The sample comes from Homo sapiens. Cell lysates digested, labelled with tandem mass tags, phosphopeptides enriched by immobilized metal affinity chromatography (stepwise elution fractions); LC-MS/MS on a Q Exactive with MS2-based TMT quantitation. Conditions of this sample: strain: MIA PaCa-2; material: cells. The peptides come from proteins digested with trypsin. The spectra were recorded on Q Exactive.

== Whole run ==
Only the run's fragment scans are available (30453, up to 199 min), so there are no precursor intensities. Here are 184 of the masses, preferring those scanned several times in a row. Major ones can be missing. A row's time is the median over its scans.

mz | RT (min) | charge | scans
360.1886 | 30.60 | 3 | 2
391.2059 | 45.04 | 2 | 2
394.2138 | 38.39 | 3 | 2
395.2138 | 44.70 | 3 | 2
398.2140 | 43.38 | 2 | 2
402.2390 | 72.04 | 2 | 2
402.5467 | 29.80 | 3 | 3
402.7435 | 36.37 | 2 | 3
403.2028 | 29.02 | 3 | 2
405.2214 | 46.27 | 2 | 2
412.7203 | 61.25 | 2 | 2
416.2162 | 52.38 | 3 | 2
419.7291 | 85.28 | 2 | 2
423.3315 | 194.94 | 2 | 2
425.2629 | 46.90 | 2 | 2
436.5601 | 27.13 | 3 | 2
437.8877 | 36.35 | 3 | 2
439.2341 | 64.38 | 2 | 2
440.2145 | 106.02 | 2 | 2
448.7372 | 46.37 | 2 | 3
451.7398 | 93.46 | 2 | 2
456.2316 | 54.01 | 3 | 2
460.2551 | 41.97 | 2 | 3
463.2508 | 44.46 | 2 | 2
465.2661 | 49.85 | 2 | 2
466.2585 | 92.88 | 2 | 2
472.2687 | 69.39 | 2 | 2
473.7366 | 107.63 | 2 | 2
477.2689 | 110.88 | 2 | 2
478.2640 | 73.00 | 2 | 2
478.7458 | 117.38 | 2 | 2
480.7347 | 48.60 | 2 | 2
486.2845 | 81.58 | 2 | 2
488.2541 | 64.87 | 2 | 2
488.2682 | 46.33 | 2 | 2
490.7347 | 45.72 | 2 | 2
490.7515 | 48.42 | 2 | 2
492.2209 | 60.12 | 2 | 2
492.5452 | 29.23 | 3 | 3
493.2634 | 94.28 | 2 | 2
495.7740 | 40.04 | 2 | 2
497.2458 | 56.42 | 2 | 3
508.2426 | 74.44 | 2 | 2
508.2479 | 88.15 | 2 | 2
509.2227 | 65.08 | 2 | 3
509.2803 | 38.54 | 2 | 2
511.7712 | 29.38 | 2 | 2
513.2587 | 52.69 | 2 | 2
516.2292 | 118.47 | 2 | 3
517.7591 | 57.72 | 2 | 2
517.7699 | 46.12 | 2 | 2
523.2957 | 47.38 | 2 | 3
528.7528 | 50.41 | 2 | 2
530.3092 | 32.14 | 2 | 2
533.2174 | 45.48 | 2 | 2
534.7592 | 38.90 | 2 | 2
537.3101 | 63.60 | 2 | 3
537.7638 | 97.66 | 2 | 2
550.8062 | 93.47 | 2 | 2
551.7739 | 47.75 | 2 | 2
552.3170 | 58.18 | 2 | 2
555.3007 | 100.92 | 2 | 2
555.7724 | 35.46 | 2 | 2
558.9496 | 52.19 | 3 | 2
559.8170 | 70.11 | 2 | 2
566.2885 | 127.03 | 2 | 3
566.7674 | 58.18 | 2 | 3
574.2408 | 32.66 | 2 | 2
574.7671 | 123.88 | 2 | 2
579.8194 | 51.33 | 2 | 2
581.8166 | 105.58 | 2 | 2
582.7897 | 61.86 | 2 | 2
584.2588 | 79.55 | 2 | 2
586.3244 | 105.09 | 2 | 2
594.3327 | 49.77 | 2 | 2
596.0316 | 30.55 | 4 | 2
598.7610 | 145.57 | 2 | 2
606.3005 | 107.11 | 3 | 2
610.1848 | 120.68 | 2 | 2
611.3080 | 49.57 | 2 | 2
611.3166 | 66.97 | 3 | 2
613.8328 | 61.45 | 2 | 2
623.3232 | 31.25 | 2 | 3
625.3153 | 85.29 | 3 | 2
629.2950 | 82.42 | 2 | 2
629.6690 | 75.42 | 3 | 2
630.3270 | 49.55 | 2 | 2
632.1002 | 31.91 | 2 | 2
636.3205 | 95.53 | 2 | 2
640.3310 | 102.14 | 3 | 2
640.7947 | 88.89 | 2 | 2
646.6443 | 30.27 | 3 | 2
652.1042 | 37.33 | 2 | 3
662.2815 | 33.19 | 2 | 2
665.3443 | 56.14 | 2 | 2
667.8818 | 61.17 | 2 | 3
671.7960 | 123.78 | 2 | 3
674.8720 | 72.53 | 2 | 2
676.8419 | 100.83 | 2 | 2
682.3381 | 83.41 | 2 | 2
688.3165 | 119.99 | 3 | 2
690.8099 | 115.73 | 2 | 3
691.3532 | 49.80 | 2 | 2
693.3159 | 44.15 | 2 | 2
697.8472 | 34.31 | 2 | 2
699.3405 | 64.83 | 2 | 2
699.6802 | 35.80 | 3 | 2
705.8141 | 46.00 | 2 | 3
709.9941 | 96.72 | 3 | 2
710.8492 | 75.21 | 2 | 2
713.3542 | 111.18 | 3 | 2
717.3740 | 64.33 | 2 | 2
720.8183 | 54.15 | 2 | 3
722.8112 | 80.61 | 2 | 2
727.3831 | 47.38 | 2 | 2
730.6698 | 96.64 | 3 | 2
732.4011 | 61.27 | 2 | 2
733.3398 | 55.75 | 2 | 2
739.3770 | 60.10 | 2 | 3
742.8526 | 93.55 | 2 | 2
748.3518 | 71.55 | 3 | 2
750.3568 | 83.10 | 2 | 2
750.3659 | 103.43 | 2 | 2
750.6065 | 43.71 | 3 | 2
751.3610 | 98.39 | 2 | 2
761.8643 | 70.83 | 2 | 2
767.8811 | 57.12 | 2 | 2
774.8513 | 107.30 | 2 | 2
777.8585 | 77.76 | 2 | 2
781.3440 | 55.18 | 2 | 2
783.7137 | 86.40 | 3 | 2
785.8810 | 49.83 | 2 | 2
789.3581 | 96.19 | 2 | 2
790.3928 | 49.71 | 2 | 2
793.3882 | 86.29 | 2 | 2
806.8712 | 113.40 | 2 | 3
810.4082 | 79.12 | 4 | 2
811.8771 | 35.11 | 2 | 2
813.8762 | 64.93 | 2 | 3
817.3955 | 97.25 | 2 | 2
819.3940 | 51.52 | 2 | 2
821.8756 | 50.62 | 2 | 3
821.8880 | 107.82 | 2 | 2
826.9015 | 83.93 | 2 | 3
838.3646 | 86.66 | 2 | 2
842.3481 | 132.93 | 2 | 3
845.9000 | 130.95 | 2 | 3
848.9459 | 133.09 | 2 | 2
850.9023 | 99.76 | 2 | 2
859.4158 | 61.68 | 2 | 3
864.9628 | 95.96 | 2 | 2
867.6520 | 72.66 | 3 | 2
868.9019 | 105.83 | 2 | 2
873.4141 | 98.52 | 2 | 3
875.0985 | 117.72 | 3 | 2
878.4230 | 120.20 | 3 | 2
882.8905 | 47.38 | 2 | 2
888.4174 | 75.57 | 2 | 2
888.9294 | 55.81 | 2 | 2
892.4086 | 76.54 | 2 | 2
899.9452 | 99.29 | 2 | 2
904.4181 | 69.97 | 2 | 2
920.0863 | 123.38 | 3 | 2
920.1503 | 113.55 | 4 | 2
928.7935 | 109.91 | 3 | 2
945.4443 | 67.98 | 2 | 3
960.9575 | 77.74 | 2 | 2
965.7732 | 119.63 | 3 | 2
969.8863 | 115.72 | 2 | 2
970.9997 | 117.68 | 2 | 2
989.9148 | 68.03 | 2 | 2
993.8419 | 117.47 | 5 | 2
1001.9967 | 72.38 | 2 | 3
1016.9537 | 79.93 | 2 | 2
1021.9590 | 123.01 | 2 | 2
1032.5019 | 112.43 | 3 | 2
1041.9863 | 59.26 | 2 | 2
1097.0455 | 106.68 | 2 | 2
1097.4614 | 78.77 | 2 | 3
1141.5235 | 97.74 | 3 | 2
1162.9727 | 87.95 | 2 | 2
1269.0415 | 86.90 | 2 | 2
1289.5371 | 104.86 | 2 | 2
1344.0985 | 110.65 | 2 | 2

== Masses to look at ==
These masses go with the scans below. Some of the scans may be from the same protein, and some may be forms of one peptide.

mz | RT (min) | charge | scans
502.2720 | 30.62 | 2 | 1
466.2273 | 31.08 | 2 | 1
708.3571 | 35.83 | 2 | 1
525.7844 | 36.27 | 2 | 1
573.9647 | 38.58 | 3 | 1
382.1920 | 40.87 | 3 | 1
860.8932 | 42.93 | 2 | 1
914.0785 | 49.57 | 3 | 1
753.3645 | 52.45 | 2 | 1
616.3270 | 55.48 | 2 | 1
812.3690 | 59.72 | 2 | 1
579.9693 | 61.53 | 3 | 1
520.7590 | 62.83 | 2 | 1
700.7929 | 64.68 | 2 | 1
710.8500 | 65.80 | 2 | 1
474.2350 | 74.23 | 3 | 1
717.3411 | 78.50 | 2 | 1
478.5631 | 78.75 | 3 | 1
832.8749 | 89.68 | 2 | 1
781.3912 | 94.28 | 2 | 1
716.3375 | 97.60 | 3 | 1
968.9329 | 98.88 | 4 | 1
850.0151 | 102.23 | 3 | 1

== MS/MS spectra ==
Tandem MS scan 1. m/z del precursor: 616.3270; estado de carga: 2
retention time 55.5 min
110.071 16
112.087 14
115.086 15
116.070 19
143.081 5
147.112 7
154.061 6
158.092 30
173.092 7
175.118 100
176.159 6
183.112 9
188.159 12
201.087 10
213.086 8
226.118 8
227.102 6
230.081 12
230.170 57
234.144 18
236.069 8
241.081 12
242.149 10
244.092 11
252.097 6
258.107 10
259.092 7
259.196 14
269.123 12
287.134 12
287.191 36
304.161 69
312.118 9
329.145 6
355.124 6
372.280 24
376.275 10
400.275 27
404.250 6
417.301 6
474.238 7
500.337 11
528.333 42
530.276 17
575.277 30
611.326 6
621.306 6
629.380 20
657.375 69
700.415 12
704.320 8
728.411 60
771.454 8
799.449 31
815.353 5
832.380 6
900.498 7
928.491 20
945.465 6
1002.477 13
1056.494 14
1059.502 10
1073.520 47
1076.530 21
Ion assignments: 112.09 = R-NH3 immonium, 115.09 = internal-AA-CO, 143.08 = internal-AA, 158.09 = y1-NH3, 173.09 = internal-EA-CO, 175.12 = y1, 201.09 = internal-EA, 230.17 = cleaved tag, 241.08 = internal-EE-H2O, 242.15 = internal-LQ, 258.11 = internal-QE, 259.09 = internal-EE, 259.20 = a1, 287.13 = y2-NH3, 287.19 = b1, 304.16 = y2, 329.15 = internal-QEA, 372.28 = a2, 400.28 = b2, 500.34 = a3, 528.33 = b3, 575.28 = y5, 629.38 = a4, 657.38 = b4, 700.42 = a5, 704.32 = y6, 728.41 = b5, 771.45 = a6, 799.45 = b6, 815.35 = y7-NH3, 832.38 = y7, 900.50 = a7, 928.49 = b7, 945.47 = y8
Candidate peptides: {"[TMT6plex]-GLQEAAEER": "very strong, 99%"}
From: Neurosecretory protein VGF (VGF, O15240)

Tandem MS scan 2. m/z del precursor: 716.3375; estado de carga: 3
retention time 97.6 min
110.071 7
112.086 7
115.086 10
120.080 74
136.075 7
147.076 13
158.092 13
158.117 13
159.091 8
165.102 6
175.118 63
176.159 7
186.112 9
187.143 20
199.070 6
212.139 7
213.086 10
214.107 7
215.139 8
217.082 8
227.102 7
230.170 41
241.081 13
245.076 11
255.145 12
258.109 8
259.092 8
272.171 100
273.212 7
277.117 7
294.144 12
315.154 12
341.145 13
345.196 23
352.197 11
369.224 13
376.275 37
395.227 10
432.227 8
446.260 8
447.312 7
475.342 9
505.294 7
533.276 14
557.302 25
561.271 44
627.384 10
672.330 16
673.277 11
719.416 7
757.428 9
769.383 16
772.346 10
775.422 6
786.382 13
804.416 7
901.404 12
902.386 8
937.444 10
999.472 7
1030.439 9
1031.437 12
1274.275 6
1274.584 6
Ion assignments: 112.09 = R-NH3 immonium, 120.08 = F immonium, 158.09 = y1-NH3, 175.12 = y1, 199.07 = internal-SE-H2O, 213.09 = internal-DP, 217.08 = internal-SE, 227.10 = internal-EP, 230.17 = cleaved tag, 245.08 = internal-DE, 255.15 = y2-NH3, 272.17 = y2, 341.15 = internal-PQD, 345.20 = b1, 432.23 = b2, 533.28 = a3, 561.27 = b3, 786.38 = b5, 901.40 = b6
Candidate peptides: {"[TMT6plex]-N[Deamidated]SEPQDEGELFQGVDPR": "very strong, 99%"}
From: Neurosecretory protein VGF (VGF, O15240)

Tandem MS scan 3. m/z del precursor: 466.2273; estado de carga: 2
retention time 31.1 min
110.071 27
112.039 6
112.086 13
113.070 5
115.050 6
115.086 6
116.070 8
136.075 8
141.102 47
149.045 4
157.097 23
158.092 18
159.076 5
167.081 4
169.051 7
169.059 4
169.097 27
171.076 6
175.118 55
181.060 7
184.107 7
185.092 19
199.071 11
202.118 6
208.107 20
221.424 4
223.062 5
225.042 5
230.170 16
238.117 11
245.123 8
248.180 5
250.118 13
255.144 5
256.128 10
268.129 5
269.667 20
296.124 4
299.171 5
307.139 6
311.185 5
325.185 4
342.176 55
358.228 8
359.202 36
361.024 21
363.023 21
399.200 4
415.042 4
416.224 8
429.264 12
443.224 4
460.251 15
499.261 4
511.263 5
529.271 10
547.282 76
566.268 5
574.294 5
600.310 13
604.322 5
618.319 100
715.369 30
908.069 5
Ion assignments: 112.09 = R-NH3 immonium, 141.10 = internal-PA-CO, 157.10 = internal-SP-CO, 158.09 = y1-NH3, 159.08 = internal-AS, 167.08 = internal-SP-H2O, 169.10 = internal-PA, 175.12 = y1, 185.09 = internal-SP, 199.07 = b2-H2O, 238.12 = internal-SPA-H2O, 245.12 = y2-NH3, 256.13 = internal-SPA, 296.12 = b3-H2O, 342.18 = y3-NH3, 359.20 = y3, 443.22 = y4-NH3, 460.25 = y4, 529.27 = y5-H2O, 547.28 = y5, 600.31 = y6-H2O, 618.32 = y6, 715.37 = y7
Candidate peptides: {"[Acetyl]-SSPASTPSR": "strong, 95%"}
From: DNA replication licensing factor MCM4 (MCM4, P33991)

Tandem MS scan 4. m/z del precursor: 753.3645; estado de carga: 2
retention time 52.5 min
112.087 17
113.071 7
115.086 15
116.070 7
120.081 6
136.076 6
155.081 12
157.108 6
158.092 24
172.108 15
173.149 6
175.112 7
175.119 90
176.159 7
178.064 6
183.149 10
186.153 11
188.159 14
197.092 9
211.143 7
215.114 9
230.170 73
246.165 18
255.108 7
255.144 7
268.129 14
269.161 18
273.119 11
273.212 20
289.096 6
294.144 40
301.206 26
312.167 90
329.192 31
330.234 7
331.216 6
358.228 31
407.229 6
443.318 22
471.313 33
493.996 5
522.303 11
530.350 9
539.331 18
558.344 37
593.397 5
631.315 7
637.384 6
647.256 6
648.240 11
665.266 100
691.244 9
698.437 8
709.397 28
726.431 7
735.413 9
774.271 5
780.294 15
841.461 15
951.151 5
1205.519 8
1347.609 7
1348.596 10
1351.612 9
Ion assignments: 112.09 = R-NH3 immonium, 157.11 = y1-H2O, 158.09 = y1-NH3, 175.12 = y1, 230.17 = cleaved tag, 273.12 = y2-NH3, 273.21 = a1, 289.10 = internal-C[Carbamidomethyl]Q, 301.21 = b1, 330.23 = a2, 358.23 = b2, 443.32 = a3, 471.31 = b3, 530.35 = a4, 558.34 = b4, 637.38 = b5-H2O, 647.26 = y5-H2O, 648.24 = y5-NH3, 665.27 = y5, 698.44 = a6, 726.43 = b6, 780.29 = y6, 841.46 = b7, 1205.52 = y11
Candidate peptides: {"[TMT6plex]-AGLSPAN[Deamidated]C[Carbamidomethyl]QSDR": "very strong, 99%"}
From: Ribosome biogenesis protein BMS1 homolog (BMS1, Q14692)

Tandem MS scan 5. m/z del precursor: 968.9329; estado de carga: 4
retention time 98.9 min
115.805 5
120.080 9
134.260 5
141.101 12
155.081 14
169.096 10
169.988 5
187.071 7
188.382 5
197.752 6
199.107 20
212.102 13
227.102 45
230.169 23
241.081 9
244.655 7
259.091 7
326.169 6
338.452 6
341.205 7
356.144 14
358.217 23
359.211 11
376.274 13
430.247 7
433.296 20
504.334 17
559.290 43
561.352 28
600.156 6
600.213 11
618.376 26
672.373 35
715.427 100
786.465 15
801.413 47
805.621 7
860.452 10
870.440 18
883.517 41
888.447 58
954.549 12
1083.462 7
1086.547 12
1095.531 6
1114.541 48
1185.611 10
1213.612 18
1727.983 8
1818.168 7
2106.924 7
Ion assignments: 141.10 = internal-AP-CO, 155.08 = internal-PG, 169.10 = internal-AP, 187.07 = internal-GE, 199.11 = internal-PE-CO, 212.10 = internal-PGG, 227.10 = internal-PE, 230.17 = cleaved tag, 241.08 = internal-EE-H2O, 259.09 = internal-EE, 326.17 = internal-PEV, 356.14 = internal-PEE, 358.22 = y6^2+, 359.21 = b1, 376.27 = y1, 430.25 = b2, 433.30 = y2, 504.33 = y3, 559.29 = b3, 561.35 = y4, 600.21 = internal-PEEED, 618.38 = y5, 672.37 = b4, 715.43 = y6, 786.47 = y7, 801.41 = b5, 860.45 = a6, 870.44 = b6-H2O, 883.52 = y8, 888.45 = b6, 954.55 = y9, 1086.55 = a8, 1114.54 = b8, 1185.61 = a9, 1213.61 = b9
Candidate peptides: {"[TMT6plex]-EAELESPEVMPEEEDEDDEDGGEEAPAPGGAGK[TMT6plex]": "very strong, 99%"}
From: SURP and G-patch domain-containing protein 2 (SUGP2, Q8IX01)

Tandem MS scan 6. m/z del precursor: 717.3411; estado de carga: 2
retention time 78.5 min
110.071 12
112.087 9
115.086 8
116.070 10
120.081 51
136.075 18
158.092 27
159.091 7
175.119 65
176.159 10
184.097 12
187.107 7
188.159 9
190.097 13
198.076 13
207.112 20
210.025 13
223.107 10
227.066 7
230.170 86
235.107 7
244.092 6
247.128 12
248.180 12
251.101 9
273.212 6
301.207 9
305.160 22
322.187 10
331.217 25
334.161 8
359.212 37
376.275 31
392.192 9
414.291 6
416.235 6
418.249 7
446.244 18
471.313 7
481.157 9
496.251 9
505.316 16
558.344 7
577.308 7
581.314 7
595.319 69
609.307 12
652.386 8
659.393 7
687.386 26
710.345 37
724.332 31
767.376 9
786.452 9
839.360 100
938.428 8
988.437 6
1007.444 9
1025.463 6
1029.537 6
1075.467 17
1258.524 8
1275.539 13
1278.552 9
Ion assignments: 112.09 = R-NH3 immonium, 120.08 = F immonium, 136.08 = Y immonium, 158.09 = y1-NH3, 175.12 = y1, 187.11 = internal-VS, 207.11 = internal-SF-CO, 223.11 = internal-SY-CO, 230.17 = cleaved tag, 235.11 = internal-SF, 251.10 = internal-SY, 305.16 = y2-NH3, 322.19 = y2, 331.22 = a1, 359.21 = b1, 392.19 = y3-NH3, 418.25 = a2, 446.24 = b2, 481.16 = internal-SYDD, 496.25 = y4, 577.31 = y5-H2O, 581.31 = a3, 595.32 = y5, 609.31 = b3, 710.35 = y6, 724.33 = b4, 839.36 = b5, 938.43 = b6, 988.44 = y8, 1007.44 = b7-H2O, 1025.46 = b7, 1075.47 = y9
Candidate peptides: {"[TMT6plex]-ESYDDVSSFR": "very strong, 99%"}
From: Probable rRNA-processing protein EBP2 (EBNA1BP2, Q99848)

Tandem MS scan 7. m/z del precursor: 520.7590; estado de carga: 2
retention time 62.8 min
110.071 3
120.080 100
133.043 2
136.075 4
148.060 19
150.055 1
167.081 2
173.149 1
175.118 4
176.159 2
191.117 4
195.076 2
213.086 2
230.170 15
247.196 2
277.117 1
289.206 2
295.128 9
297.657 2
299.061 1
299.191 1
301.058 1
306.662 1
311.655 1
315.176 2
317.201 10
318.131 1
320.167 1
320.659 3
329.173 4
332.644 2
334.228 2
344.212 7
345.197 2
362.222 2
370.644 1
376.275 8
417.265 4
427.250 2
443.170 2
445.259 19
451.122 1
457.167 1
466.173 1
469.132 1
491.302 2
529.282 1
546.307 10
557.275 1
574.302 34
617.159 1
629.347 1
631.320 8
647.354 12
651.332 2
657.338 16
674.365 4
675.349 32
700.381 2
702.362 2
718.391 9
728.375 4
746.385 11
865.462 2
Ion assignments: 120.08 = F immonium, 148.06 = y1, 230.17 = cleaved tag, 277.12 = y2-H2O, 289.21 = a1, 295.13 = y2, 317.20 = b1, 417.27 = a2, 427.25 = b2-H2O, 445.26 = b2, 546.31 = a3, 557.28 = b3-NH3, 574.30 = b3, 647.35 = a4, 657.34 = b4-H2O, 675.35 = b4, 718.39 = a5, 728.38 = b5-H2O, 746.39 = b5
Candidate peptides: {"[TMT6plex]-SQETAFE": "very strong, 99%"}
From: Ubiquitin-conjugating enzyme E2 G1 (UBE2G1, P62253)

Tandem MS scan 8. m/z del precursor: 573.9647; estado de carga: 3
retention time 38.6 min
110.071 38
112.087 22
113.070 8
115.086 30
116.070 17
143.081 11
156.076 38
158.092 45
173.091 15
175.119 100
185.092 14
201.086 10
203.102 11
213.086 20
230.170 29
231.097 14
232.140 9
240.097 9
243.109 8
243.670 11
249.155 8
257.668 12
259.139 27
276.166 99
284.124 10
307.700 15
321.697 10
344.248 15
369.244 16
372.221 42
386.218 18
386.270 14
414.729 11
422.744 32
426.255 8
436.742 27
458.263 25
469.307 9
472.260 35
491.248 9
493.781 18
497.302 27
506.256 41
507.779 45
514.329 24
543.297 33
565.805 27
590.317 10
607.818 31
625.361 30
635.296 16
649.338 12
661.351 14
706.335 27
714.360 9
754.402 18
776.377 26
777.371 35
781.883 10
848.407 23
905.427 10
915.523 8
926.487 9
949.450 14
Ion assignments: 112.09 = R-NH3 immonium, 115.09 = internal-AA-CO, 143.08 = internal-AA, 158.09 = y1-NH3, 173.09 = internal-TA, 175.12 = y1, 201.09 = internal-AE, 203.10 = internal-ET-CO, 213.09 = internal-ET-H2O, 230.17 = cleaved tag, 231.10 = internal-ET, 249.16 = b2-NH3^2+, 257.67 = b2^2+, 259.14 = y2-NH3, 276.17 = y2, 321.70 = b3^2+, 386.22 = b4^2+, 386.27 = b1, 436.74 = b5^2+, 472.26 = b6^2+, 497.30 = b2-NH3, 506.26 = y4, 507.78 = b7^2+, 514.33 = b2, 543.30 = b8^2+, 607.82 = b9^2+, 625.36 = b3-NH3, 635.30 = y5, 649.34 = b10-H2O^2+, 706.34 = y6, 754.40 = b4-NH3, 777.37 = y7, 848.41 = y8, 926.49 = b6-NH3, 949.45 = y9
Candidate peptides: {"[TMT6plex]-RQQETAAAETETR": "very strong, 99%"}
From: Neurosecretory protein VGF (VGF, O15240)

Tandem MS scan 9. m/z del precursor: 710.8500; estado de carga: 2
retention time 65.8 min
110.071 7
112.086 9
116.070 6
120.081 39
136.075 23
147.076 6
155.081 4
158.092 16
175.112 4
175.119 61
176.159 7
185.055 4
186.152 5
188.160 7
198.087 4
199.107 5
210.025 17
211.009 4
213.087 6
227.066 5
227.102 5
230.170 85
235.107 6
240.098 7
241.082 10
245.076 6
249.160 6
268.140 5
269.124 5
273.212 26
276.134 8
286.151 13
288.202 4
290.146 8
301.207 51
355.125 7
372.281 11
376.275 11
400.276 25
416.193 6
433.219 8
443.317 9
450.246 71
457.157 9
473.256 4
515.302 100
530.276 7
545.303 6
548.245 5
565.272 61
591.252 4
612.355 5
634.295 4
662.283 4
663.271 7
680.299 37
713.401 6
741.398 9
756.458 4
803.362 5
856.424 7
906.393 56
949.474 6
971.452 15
Ion assignments: 112.09 = R-NH3 immonium, 120.08 = F immonium, 158.09 = y1-NH3, 175.12 = y1, 199.11 = internal-PE-CO, 213.09 = internal-DP, 227.07 = internal-ED-H2O, 227.10 = internal-PE, 230.17 = cleaved tag, 245.08 = internal-ED, 273.21 = a1, 276.13 = internal-FQ, 286.15 = y2-NH3, 301.21 = b1, 372.28 = a2, 400.28 = b2, 433.22 = y3-NH3, 450.25 = y3, 457.16 = internal-DPED, 515.30 = b3, 548.25 = y4-NH3, 565.27 = y4, 612.36 = b4, 662.28 = y5-H2O, 663.27 = y5-NH3, 680.30 = y5, 713.40 = a5, 741.40 = b5, 856.42 = b6, 906.39 = y7, 971.45 = b7
Candidate peptides: {"[TMT6plex]-AVDPEDDFQR": "very strong, 99%"}
From: Probable rRNA-processing protein EBP2 (EBNA1BP2, Q99848)

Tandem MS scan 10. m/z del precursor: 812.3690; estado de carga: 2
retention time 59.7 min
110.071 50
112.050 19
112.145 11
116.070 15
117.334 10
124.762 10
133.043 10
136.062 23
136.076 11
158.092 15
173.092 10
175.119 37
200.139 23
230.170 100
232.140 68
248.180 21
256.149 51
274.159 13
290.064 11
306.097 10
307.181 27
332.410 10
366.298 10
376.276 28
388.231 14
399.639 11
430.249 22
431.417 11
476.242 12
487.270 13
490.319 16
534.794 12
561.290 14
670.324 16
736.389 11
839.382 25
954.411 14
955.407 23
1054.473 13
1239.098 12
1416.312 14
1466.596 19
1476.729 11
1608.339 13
Ion assignments: 110.07 = H immonium, 136.08 = Y immonium, 158.09 = y1-NH3, 175.12 = y1, 230.17 = cleaved tag, 232.14 = y2, 430.25 = b2, 561.29 = b3, 670.32 = y6, 839.38 = b5, 954.41 = b6
Candidate peptides: {"[TMT6plex]-AEMYDDVHSDGR": "very strong, 99%"}
From: SURP and G-patch domain-containing protein 2 (SUGP2, Q8IX01)

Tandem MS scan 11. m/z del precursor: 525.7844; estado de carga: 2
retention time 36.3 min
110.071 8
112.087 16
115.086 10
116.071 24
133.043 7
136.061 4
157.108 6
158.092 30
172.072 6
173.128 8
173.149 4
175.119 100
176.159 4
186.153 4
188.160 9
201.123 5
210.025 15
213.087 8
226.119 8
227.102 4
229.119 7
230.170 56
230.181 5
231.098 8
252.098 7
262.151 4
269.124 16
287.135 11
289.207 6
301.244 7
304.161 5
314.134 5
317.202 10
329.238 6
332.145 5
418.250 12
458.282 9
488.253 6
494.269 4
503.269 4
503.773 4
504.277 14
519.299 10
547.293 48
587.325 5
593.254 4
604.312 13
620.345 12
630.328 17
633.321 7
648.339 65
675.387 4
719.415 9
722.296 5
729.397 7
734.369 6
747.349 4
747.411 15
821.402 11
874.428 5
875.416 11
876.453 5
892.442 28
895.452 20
Ion assignments: 112.09 = R-NH3 immonium, 157.11 = y1-H2O, 158.09 = y1-NH3, 173.13 = internal-TV-CO, 175.12 = y1, 201.12 = internal-TV, 213.09 = internal-TE-H2O, 229.12 = internal-VE, 230.17 = cleaved tag, 231.10 = internal-TE, 287.14 = y2-NH3, 289.21 = a1, 304.16 = y2, 314.13 = internal-TET-H2O, 317.20 = b1, 332.15 = internal-TET, 418.25 = b2, 504.28 = y4, 519.30 = a3, 547.29 = b3, 620.35 = a4, 630.33 = b4-H2O, 633.32 = y5, 648.34 = b4, 719.42 = a5, 729.40 = b5-H2O, 734.37 = y6, 747.41 = b5, 876.45 = b6
Candidate peptides: {"[TMT6plex]-STETVER": "very strong, 99%"}
From: Protein deacetylase HDAC6 (HDAC6, Q9UBN7)

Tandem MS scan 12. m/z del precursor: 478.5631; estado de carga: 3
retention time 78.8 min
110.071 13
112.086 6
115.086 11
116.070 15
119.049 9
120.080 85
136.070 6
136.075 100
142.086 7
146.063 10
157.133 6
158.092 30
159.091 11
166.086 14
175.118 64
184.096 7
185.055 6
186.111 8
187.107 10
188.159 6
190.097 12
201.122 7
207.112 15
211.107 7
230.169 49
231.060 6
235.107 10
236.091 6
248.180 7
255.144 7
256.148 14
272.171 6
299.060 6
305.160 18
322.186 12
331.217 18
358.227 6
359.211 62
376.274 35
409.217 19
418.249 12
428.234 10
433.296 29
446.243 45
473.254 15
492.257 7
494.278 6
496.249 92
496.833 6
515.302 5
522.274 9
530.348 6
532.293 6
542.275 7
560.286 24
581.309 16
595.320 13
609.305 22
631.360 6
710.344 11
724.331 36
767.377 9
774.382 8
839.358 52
The same neutral mass as scan 6, in a different charge state and at about the same time. Recurring here: scan 6's b3, b4, b5, y1, y2, y4, y5 and y6.
Ion assignments: 112.09 = R-NH3 immonium, 120.08 = F immonium, 136.08 = Y immonium, 158.09 = y1-NH3, 175.12 = y1, 187.11 = internal-VS, 207.11 = internal-SF-CO, 230.17 = cleaved tag, 231.06 = internal-DD, 235.11 = internal-SF, 305.16 = y2-NH3, 322.19 = y2, 331.22 = a1, 359.21 = b1, 409.22 = y3, 418.25 = a2, 428.23 = b2-H2O, 446.24 = b2, 496.25 = y4, 581.31 = a3, 595.32 = y5, 609.31 = b3, 710.34 = y6, 724.33 = b4, 839.36 = b5
Candidate peptides: {"[TMT6plex]-ESYDDVSSFR": "very strong, 99%"}
From: Probable rRNA-processing protein EBP2 (EBNA1BP2, Q99848)

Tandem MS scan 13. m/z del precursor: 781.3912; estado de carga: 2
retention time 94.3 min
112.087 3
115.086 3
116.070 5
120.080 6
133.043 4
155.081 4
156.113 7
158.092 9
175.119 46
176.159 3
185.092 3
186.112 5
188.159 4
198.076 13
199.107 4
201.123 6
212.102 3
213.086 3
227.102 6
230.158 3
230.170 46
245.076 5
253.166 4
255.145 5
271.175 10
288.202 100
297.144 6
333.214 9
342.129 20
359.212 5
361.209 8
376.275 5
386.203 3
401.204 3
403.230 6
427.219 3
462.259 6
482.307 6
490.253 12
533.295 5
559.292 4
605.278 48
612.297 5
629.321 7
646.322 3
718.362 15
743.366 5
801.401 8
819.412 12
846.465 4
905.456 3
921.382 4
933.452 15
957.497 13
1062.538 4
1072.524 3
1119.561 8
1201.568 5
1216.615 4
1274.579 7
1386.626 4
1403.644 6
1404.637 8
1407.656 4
Ion assignments: 112.09 = R-NH3 immonium, 158.09 = y1-NH3, 175.12 = y1, 199.11 = internal-PE-CO, 212.10 = internal-NP, 227.10 = internal-PE, 230.17 = cleaved tag, 245.08 = internal-ED, 271.18 = y2-NH3, 288.20 = y2, 333.21 = a1, 342.13 = internal-PED, 361.21 = b1, 386.20 = y3-NH3, 403.23 = y3, 462.26 = a2, 490.25 = b2, 605.28 = b3, 612.30 = y5-NH3, 629.32 = y5, 718.36 = b4, 743.37 = y6, 801.40 = b5-H2O, 819.41 = b5, 905.46 = a6, 933.45 = b6, 957.50 = y8, 1072.52 = y9, 1201.57 = y10, 1274.58 = b9
Candidate peptides: {"[TMT6plex]-MEDLTNPEDIR": "very strong, 99%"}
From: Ribosome biogenesis protein BMS1 homolog (BMS1, Q14692)

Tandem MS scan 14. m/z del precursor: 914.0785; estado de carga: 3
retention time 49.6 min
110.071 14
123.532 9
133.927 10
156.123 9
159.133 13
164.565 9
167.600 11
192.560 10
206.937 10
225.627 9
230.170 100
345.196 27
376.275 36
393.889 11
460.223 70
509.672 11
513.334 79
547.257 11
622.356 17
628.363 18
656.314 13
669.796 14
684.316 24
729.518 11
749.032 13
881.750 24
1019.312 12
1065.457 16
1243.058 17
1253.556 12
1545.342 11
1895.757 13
Ion assignments: 110.07 = H immonium, 230.17 = cleaved tag, 345.20 = b1, 376.28 = y1, 460.22 = b2, 513.33 = y2, 547.26 = b3, 622.36 = y6^2+, 628.36 = y3, 684.32 = b4, 1065.46 = b15-H3PO4^2+
Candidate peptides: {"[TMT6plex]-DDSHS[Phospho]AEDSEDEK[TMT6plex]EDHK[TMT6plex]": "moderate, 75%", "[TMT6plex]-DDSHSAEDS[Phospho]EDEK[TMT6plex]EDHK[TMT6plex]": "very weak, 25%"}
Localization is not certain.
From: Nuclear ubiquitous casein and cyclin-dependent kinase substrate 1 (NUCKS1, Q9H1E3)

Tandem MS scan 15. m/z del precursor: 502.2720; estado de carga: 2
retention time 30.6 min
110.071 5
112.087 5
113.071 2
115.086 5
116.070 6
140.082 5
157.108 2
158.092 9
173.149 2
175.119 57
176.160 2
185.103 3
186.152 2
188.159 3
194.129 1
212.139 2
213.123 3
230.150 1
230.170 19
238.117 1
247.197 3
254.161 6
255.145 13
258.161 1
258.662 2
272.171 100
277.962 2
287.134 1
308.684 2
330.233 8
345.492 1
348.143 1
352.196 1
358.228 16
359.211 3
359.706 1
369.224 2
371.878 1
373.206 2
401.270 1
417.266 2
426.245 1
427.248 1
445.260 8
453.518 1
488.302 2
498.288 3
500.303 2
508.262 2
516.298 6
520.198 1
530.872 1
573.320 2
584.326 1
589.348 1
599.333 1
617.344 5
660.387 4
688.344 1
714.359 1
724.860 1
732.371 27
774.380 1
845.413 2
Ion assignments: 112.09 = R-NH3 immonium, 157.11 = y1-H2O, 158.09 = y1-NH3, 175.12 = y1, 230.17 = cleaved tag, 254.16 = y2-H2O, 255.15 = y2-NH3, 272.17 = y2, 330.23 = a1, 358.23 = b1, 417.27 = a2, 427.25 = b2-H2O, 445.26 = b2, 488.30 = a3, 498.29 = b3-H2O, 516.30 = b3, 589.35 = a4, 599.33 = b4-H2O, 617.34 = b4, 714.36 = b5-H2O, 732.37 = b5
Candidate peptides: {"[TMT6plex]-QSATDPR": "very strong, 99%"}
From: DNA replication licensing factor MCM4 (MCM4, P33991)

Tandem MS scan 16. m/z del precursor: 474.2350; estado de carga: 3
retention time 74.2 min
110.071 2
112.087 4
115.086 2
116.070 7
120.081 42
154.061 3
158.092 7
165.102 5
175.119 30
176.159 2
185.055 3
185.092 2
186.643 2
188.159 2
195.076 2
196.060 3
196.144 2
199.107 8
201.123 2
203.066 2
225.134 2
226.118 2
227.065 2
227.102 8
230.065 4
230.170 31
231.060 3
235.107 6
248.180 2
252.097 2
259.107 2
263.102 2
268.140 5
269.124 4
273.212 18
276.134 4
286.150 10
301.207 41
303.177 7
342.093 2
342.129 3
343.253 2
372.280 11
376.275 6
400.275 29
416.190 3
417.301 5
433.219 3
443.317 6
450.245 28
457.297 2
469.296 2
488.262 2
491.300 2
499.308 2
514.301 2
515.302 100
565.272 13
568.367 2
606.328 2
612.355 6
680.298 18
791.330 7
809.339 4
The same neutral mass as scan 9, in a different charge state, but 8 min later. The peaks in common include scan 9's b1, b2, b3, b4, y1, y3, y4 and y5.
Ion assignments: 112.09 = R-NH3 immonium, 120.08 = F immonium, 158.09 = y1-NH3, 175.12 = y1, 199.11 = internal-PE-CO, 203.07 = internal-DD-CO, 227.10 = internal-PE, 230.17 = cleaved tag, 231.06 = internal-DD, 235.11 = internal-DF-CO, 263.10 = internal-DF, 273.21 = a1, 276.13 = internal-FQ, 286.15 = y2-NH3, 301.21 = b1, 303.18 = y2, 342.13 = internal-DPE, 372.28 = a2, 400.28 = b2, 433.22 = y3-NH3, 450.25 = y3, 515.30 = b3, 565.27 = y4, 612.36 = b4, 680.30 = y5, 791.33 = y6-H2O, 809.34 = y6
Candidate peptides: {"[TMT6plex]-AVDPEDDFQR": "very strong, 99%"}
From: Probable rRNA-processing protein EBP2 (EBNA1BP2, Q99848)

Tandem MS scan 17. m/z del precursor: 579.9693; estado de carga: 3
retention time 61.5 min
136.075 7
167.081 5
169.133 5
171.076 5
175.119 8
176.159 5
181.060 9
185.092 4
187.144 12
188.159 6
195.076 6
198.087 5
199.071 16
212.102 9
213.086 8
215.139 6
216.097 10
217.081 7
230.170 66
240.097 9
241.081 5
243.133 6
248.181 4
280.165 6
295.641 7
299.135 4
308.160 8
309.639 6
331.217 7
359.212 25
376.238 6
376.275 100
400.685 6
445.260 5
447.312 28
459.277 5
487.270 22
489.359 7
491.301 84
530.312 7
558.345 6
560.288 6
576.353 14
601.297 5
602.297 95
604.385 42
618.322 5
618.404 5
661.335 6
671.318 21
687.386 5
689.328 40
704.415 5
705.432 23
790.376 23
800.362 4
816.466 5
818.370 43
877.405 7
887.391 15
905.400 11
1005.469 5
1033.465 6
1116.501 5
Ion assignments: 187.14 = internal-TL-CO, 198.09 = internal-SQ-H2O, 199.07 = internal-SE-H2O, 215.14 = internal-TL, 216.10 = internal-SQ, 217.08 = internal-SE, 230.17 = cleaved tag, 331.22 = a1, 359.21 = b1, 376.28 = y1, 459.28 = a2, 487.27 = b2, 491.30 = y2, 560.29 = y8-NH3^2+, 602.30 = b3, 604.39 = y3, 661.34 = a4, 671.32 = b4-H2O, 689.33 = b4, 705.43 = y4, 790.38 = a5, 800.36 = b5-H2O, 816.47 = y5-NH3, 818.37 = b5, 877.41 = a6, 887.39 = b6-H2O, 905.40 = b6, 1005.47 = a7, 1033.47 = b7, 1116.50 = b8-H2O
Candidate peptides: {"[TMT6plex]-EQDSESQTLDK[TMT6plex]": "very strong, 99%"}
From: Caspase-8 (CASP8, Q14790)

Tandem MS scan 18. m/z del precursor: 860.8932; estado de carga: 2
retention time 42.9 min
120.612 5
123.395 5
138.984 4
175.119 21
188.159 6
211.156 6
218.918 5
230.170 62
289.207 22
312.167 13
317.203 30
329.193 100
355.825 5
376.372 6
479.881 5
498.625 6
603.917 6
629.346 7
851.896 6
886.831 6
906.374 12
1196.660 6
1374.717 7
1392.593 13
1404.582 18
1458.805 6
Ion assignments: 175.12 = y1, 230.17 = cleaved tag, 289.21 = a1, 312.17 = y3-NH3, 317.20 = b1, 329.19 = y3, 629.35 = b5, 906.37 = y9, 1392.59 = b13, 1404.58 = y15
Candidate peptides: {"[TMT6plex]-SPSGAGEGASC[Carbamidomethyl]SDGPR": "strong, 90%"}
From: G protein-regulated inducer of neurite outgrowth 1 (GPRIN1, Q7Z2K8)

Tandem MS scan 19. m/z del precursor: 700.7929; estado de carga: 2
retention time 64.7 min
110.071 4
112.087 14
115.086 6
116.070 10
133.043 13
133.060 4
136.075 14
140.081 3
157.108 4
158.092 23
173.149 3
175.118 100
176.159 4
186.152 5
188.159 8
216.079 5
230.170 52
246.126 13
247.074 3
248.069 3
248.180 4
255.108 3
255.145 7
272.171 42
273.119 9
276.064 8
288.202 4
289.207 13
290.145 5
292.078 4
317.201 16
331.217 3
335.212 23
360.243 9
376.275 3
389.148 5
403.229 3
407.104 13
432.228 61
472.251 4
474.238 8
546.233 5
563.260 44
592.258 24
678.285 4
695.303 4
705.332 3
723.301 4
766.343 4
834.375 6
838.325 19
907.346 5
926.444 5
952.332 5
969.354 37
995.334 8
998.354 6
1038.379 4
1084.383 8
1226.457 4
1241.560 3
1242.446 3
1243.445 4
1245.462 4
Ion assignments: 112.09 = R-NH3 immonium, 133.04 = C(cam) immonium, 157.11 = y1-H2O, 158.09 = y1-NH3, 175.12 = y1, 230.17 = cleaved tag, 247.07 = internal-MD, 248.07 = internal-N[Deamidated]C[Carbamidomethyl]-CO, 273.12 = y2-NH3, 276.06 = internal-N[Deamidated]C[Carbamidomethyl], 289.21 = a1, 290.15 = y2, 292.08 = internal-C[Carbamidomethyl]M, 317.20 = b1, 389.15 = internal-DC[Carbamidomethyl]L, 403.23 = y3, 407.10 = internal-N[Deamidated]C[Carbamidomethyl]M, 432.23 = b2, 546.23 = y4-NH3, 563.26 = y4, 592.26 = b3, 678.29 = y5, 695.30 = a4, 723.30 = b4, 838.33 = b5, 952.33 = y7-NH3, 969.35 = y7, 998.35 = b6, 1084.38 = y8, 1226.46 = b8
Candidate peptides: {"[TMT6plex]-SN[Deamidated]C[Carbamidomethyl]MDC[Carbamidomethyl]LDR": "very strong, 99%"}
From: Phosphatidylinositol-3-phosphatase SAC1 (SACM1L, Q9NTJ5)

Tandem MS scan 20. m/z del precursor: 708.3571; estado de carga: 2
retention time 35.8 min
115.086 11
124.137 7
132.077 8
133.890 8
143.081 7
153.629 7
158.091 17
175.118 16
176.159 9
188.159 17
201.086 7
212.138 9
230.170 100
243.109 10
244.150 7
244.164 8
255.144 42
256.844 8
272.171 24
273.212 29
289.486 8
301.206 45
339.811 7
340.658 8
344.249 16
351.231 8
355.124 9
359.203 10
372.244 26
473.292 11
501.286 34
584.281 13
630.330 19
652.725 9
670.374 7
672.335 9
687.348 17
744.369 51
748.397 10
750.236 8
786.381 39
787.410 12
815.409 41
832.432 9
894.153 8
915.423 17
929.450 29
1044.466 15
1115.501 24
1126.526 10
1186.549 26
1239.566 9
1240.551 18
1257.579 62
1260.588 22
Ion assignments: 158.09 = y1-NH3, 175.12 = y1, 201.09 = internal-AE, 230.17 = cleaved tag, 243.11 = internal-NQ, 255.14 = y2-NH3, 272.17 = y2, 273.21 = a1, 301.21 = b1, 344.25 = a2, 359.20 = y3, 372.24 = b2, 473.29 = a3, 501.29 = b3, 584.28 = y5-NH3, 630.33 = b4, 672.34 = y6, 687.35 = b5, 744.37 = b6, 786.38 = y8, 787.41 = a7, 815.41 = b7, 915.42 = y9, 929.45 = b8, 1044.47 = y10, 1115.50 = y11, 1126.53 = b10-H2O
Candidate peptides: {"[TMT6plex]-AAEEGGANQSPR": "very strong, 99%"}
From: Carbohydrate sulfotransferase 7 (CHST7, Q9NS84)

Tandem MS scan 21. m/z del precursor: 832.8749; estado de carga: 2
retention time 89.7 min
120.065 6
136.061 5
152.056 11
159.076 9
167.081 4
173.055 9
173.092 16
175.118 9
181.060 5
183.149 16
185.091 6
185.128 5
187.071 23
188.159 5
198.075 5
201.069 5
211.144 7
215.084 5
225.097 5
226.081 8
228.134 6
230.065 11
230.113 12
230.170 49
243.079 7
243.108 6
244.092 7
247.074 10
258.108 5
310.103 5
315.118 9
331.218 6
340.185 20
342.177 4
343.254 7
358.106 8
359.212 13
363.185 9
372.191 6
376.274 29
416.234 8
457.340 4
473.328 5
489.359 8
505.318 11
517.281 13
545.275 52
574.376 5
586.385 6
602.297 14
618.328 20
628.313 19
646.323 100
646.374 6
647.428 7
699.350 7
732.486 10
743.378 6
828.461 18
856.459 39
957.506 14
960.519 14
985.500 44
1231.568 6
Ion assignments: 120.07 = y1, 159.08 = internal-GE-CO, 173.06 = internal-DG, 173.09 = y2-H2O, 183.15 = internal-PL-CO, 187.07 = internal-GE, 211.14 = internal-PL, 230.11 = y3-H2O, 230.17 = cleaved tag, 244.09 = internal-ADG, 247.07 = internal-MD, 331.22 = a1, 340.19 = internal-PLE, 359.21 = b1, 416.23 = b2, 517.28 = a3, 545.28 = b3, 618.33 = a4, 628.31 = b4-H2O, 646.32 = b4, 743.38 = b5, 828.46 = a6, 856.46 = b6, 957.51 = a7, 985.50 = b7, 1231.57 = b9
Candidate peptides: {"[TMT6plex]-EGETPLEMDADGAT": "strong, 90%"}
From: Carbohydrate sulfotransferase 7 (CHST7, Q9NS84)

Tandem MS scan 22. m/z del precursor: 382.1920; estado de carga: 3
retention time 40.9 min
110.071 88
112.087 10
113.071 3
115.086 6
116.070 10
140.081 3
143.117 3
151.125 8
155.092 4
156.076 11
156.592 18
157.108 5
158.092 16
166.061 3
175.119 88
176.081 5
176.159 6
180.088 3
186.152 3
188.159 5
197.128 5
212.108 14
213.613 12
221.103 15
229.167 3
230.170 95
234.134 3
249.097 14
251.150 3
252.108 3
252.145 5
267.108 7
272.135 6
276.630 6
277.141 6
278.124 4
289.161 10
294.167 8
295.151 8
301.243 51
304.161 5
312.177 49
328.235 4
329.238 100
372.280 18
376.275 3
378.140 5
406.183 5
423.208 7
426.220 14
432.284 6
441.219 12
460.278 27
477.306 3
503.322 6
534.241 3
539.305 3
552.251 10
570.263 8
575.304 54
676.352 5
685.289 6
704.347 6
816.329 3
Ion assignments: 110.07 = H immonium, 112.09 = R-NH3 immonium, 156.59 = y2^2+, 157.11 = y1-H2O, 158.09 = y1-NH3, 175.12 = y1, 212.11 = y3-H2O^2+, 230.17 = cleaved tag, 249.10 = internal-EH-H2O, 267.11 = internal-EH, 276.63 = y4-H2O^2+, 294.17 = y2-H2O, 295.15 = y2-NH3, 301.24 = a1, 312.18 = y2, 329.24 = b1, 423.21 = y3-H2O, 432.28 = a2, 441.22 = y3, 460.28 = b2, 552.25 = y4-H2O, 570.26 = y4, 575.30 = b3, 676.35 = a4, 685.29 = y5, 704.35 = b4, 816.33 = y6
Candidate peptides: {"[TMT6plex]-VMDEEHR": "very strong, 99%"}
From: WD repeat-containing protein 46 (WDR46, O15213)

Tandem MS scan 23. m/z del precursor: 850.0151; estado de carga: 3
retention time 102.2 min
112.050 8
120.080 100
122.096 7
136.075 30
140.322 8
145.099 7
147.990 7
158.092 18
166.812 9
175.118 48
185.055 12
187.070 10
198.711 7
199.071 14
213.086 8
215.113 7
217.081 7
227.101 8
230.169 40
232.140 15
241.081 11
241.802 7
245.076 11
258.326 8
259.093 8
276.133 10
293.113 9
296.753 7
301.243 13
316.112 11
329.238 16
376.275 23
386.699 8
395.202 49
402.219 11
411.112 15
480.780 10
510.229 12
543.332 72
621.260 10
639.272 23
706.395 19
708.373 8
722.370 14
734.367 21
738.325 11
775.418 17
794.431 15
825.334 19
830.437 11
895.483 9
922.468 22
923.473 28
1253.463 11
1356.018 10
Ion assignments: 120.08 = F immonium, 136.08 = Y immonium, 158.09 = y1-NH3, 175.12 = y1, 187.07 = internal-DA, 199.07 = internal-ES-H2O, 215.11 = y2-NH3, 217.08 = internal-ES, 230.17 = cleaved tag, 232.14 = y2, 245.08 = internal-DE, 276.13 = internal-QF, 301.24 = a1, 316.11 = internal-ADE, 329.24 = b1, 395.20 = y3, 510.23 = y4, 543.33 = b3, 621.26 = y5-H2O, 639.27 = y5, 706.40 = b4, 775.42 = b5-H3PO4, 825.33 = y7
Candidate peptides: {"[TMT6plex]-VVDYS[Phospho]QFQESDDADEDYGR isolated at M+1": "weak, 50%", "[TMT6plex]-VVDYS[Phospho]QFQ[Deamidated]ESDDADEDYGR": "very weak, 20%", "[TMT6plex]-VVDYSQFQES[Phospho]DDADEDYGR isolated at M+1": "very weak, 15%", "[TMT6plex]-VVDYS[Phospho]Q[Deamidated]FQESDDADEDYGR": "very weak, 15%"}
From: Nuclear ubiquitous casein and cyclin-dependent kinase substrate 1 (NUCKS1, Q9H1E3)

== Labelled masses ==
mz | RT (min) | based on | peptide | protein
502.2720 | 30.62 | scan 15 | [TMT6plex]-QSATDPR | MCM4
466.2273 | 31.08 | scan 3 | [Acetyl]-SSPASTPSR | MCM4
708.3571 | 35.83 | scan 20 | [TMT6plex]-AAEEGGANQSPR | CHST7
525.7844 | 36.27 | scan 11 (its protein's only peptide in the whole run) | [TMT6plex]-STETVER | HDAC6 (rests on one peptide)
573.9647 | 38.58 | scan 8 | [TMT6plex]-RQQETAAAETETR | VGF
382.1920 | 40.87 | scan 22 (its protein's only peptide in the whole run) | [TMT6plex]-VMDEEHR | WDR46 (rests on one peptide)
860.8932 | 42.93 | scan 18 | [TMT6plex]-SPSGAGEGASC[Carbamidomethyl]SDGPR | GPRIN1
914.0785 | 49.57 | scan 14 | [TMT6plex]-DDSHS[Phospho]AEDSEDEK[TMT6plex]EDHK[TMT6plex] (site uncertain) | NUCKS1
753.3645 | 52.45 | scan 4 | [TMT6plex]-AGLSPAN[Deamidated]C[Carbamidomethyl]QSDR | BMS1
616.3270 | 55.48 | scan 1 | [TMT6plex]-GLQEAAEER | VGF
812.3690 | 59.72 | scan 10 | [TMT6plex]-AEMYDDVHSDGR | SUGP2
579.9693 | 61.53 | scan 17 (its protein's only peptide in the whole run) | [TMT6plex]-EQDSESQTLDK[TMT6plex] | CASP8 (rests on one peptide)
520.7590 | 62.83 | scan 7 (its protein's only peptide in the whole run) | [TMT6plex]-SQETAFE | UBE2G1 (rests on one peptide)
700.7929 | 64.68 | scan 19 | [TMT6plex]-SN[Deamidated]C[Carbamidomethyl]MDC[Carbamidomethyl]LDR | SACM1L
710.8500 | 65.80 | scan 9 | [TMT6plex]-AVDPEDDFQR | EBNA1BP2
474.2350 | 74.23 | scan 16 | [TMT6plex]-AVDPEDDFQR | EBNA1BP2
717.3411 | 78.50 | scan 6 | [TMT6plex]-ESYDDVSSFR | EBNA1BP2
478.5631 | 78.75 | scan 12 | [TMT6plex]-ESYDDVSSFR | EBNA1BP2
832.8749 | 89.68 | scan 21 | [TMT6plex]-EGETPLEMDADGAT | CHST7
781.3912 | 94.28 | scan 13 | [TMT6plex]-MEDLTNPEDIR | BMS1
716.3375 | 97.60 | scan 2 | [TMT6plex]-N[Deamidated]SEPQDEGELFQGVDPR | VGF
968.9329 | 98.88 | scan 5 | [TMT6plex]-EAELESPEVMPEEEDEDDEDGGEEAPAPGGAGK[TMT6plex] | SUGP2
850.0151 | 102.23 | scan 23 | [TMT6plex]-VVDYS[Phospho]QFQESDDADEDYGR isolated at M+1 (modification uncertain) | NUCKS1

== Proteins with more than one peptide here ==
- Scans 1, 2 and 8: 3 peptides of Neurosecretory protein VGF (VGF, O15240). These scans cover residues 64-80, 176-188 and 350-358 of its 615 residues.
- Scans 3 and 15: 2 peptides of DNA replication licensing factor MCM4 (MCM4, P33991). These scans cover residues 2-10 and 771-777 of its 863 residues.
- Scans 4 and 13: 2 peptides of Ribosome biogenesis protein BMS1 homolog (BMS1, Q14692). These scans cover residues 261-271 and 549-560 of its 1282 residues.
- Scans 5 and 10: 2 peptides of SURP and G-patch domain-containing protein 2 (SUGP2, Q8IX01). These scans cover residues 51-62 and 882-914 of its 1082 residues.
- Scans 6, 9, 12 and 16: 2 peptides of Probable rRNA-processing protein EBP2 (EBNA1BP2, Q99848). These scans cover residues 95-104 and 263-272 of its 306 residues.
- Scans 14 and 23: 2 peptides of Nuclear ubiquitous casein and cyclin-dependent kinase substrate 1 (NUCKS1, Q9H1E3). These scans cover residues 10-28 and 71-87 of its 243 residues.
- Scans 20 and 21: 2 peptides of Carbohydrate sulfotransferase 7 (CHST7, Q9NS84). These scans cover residues 73-84 and 473-486 of its 486 residues.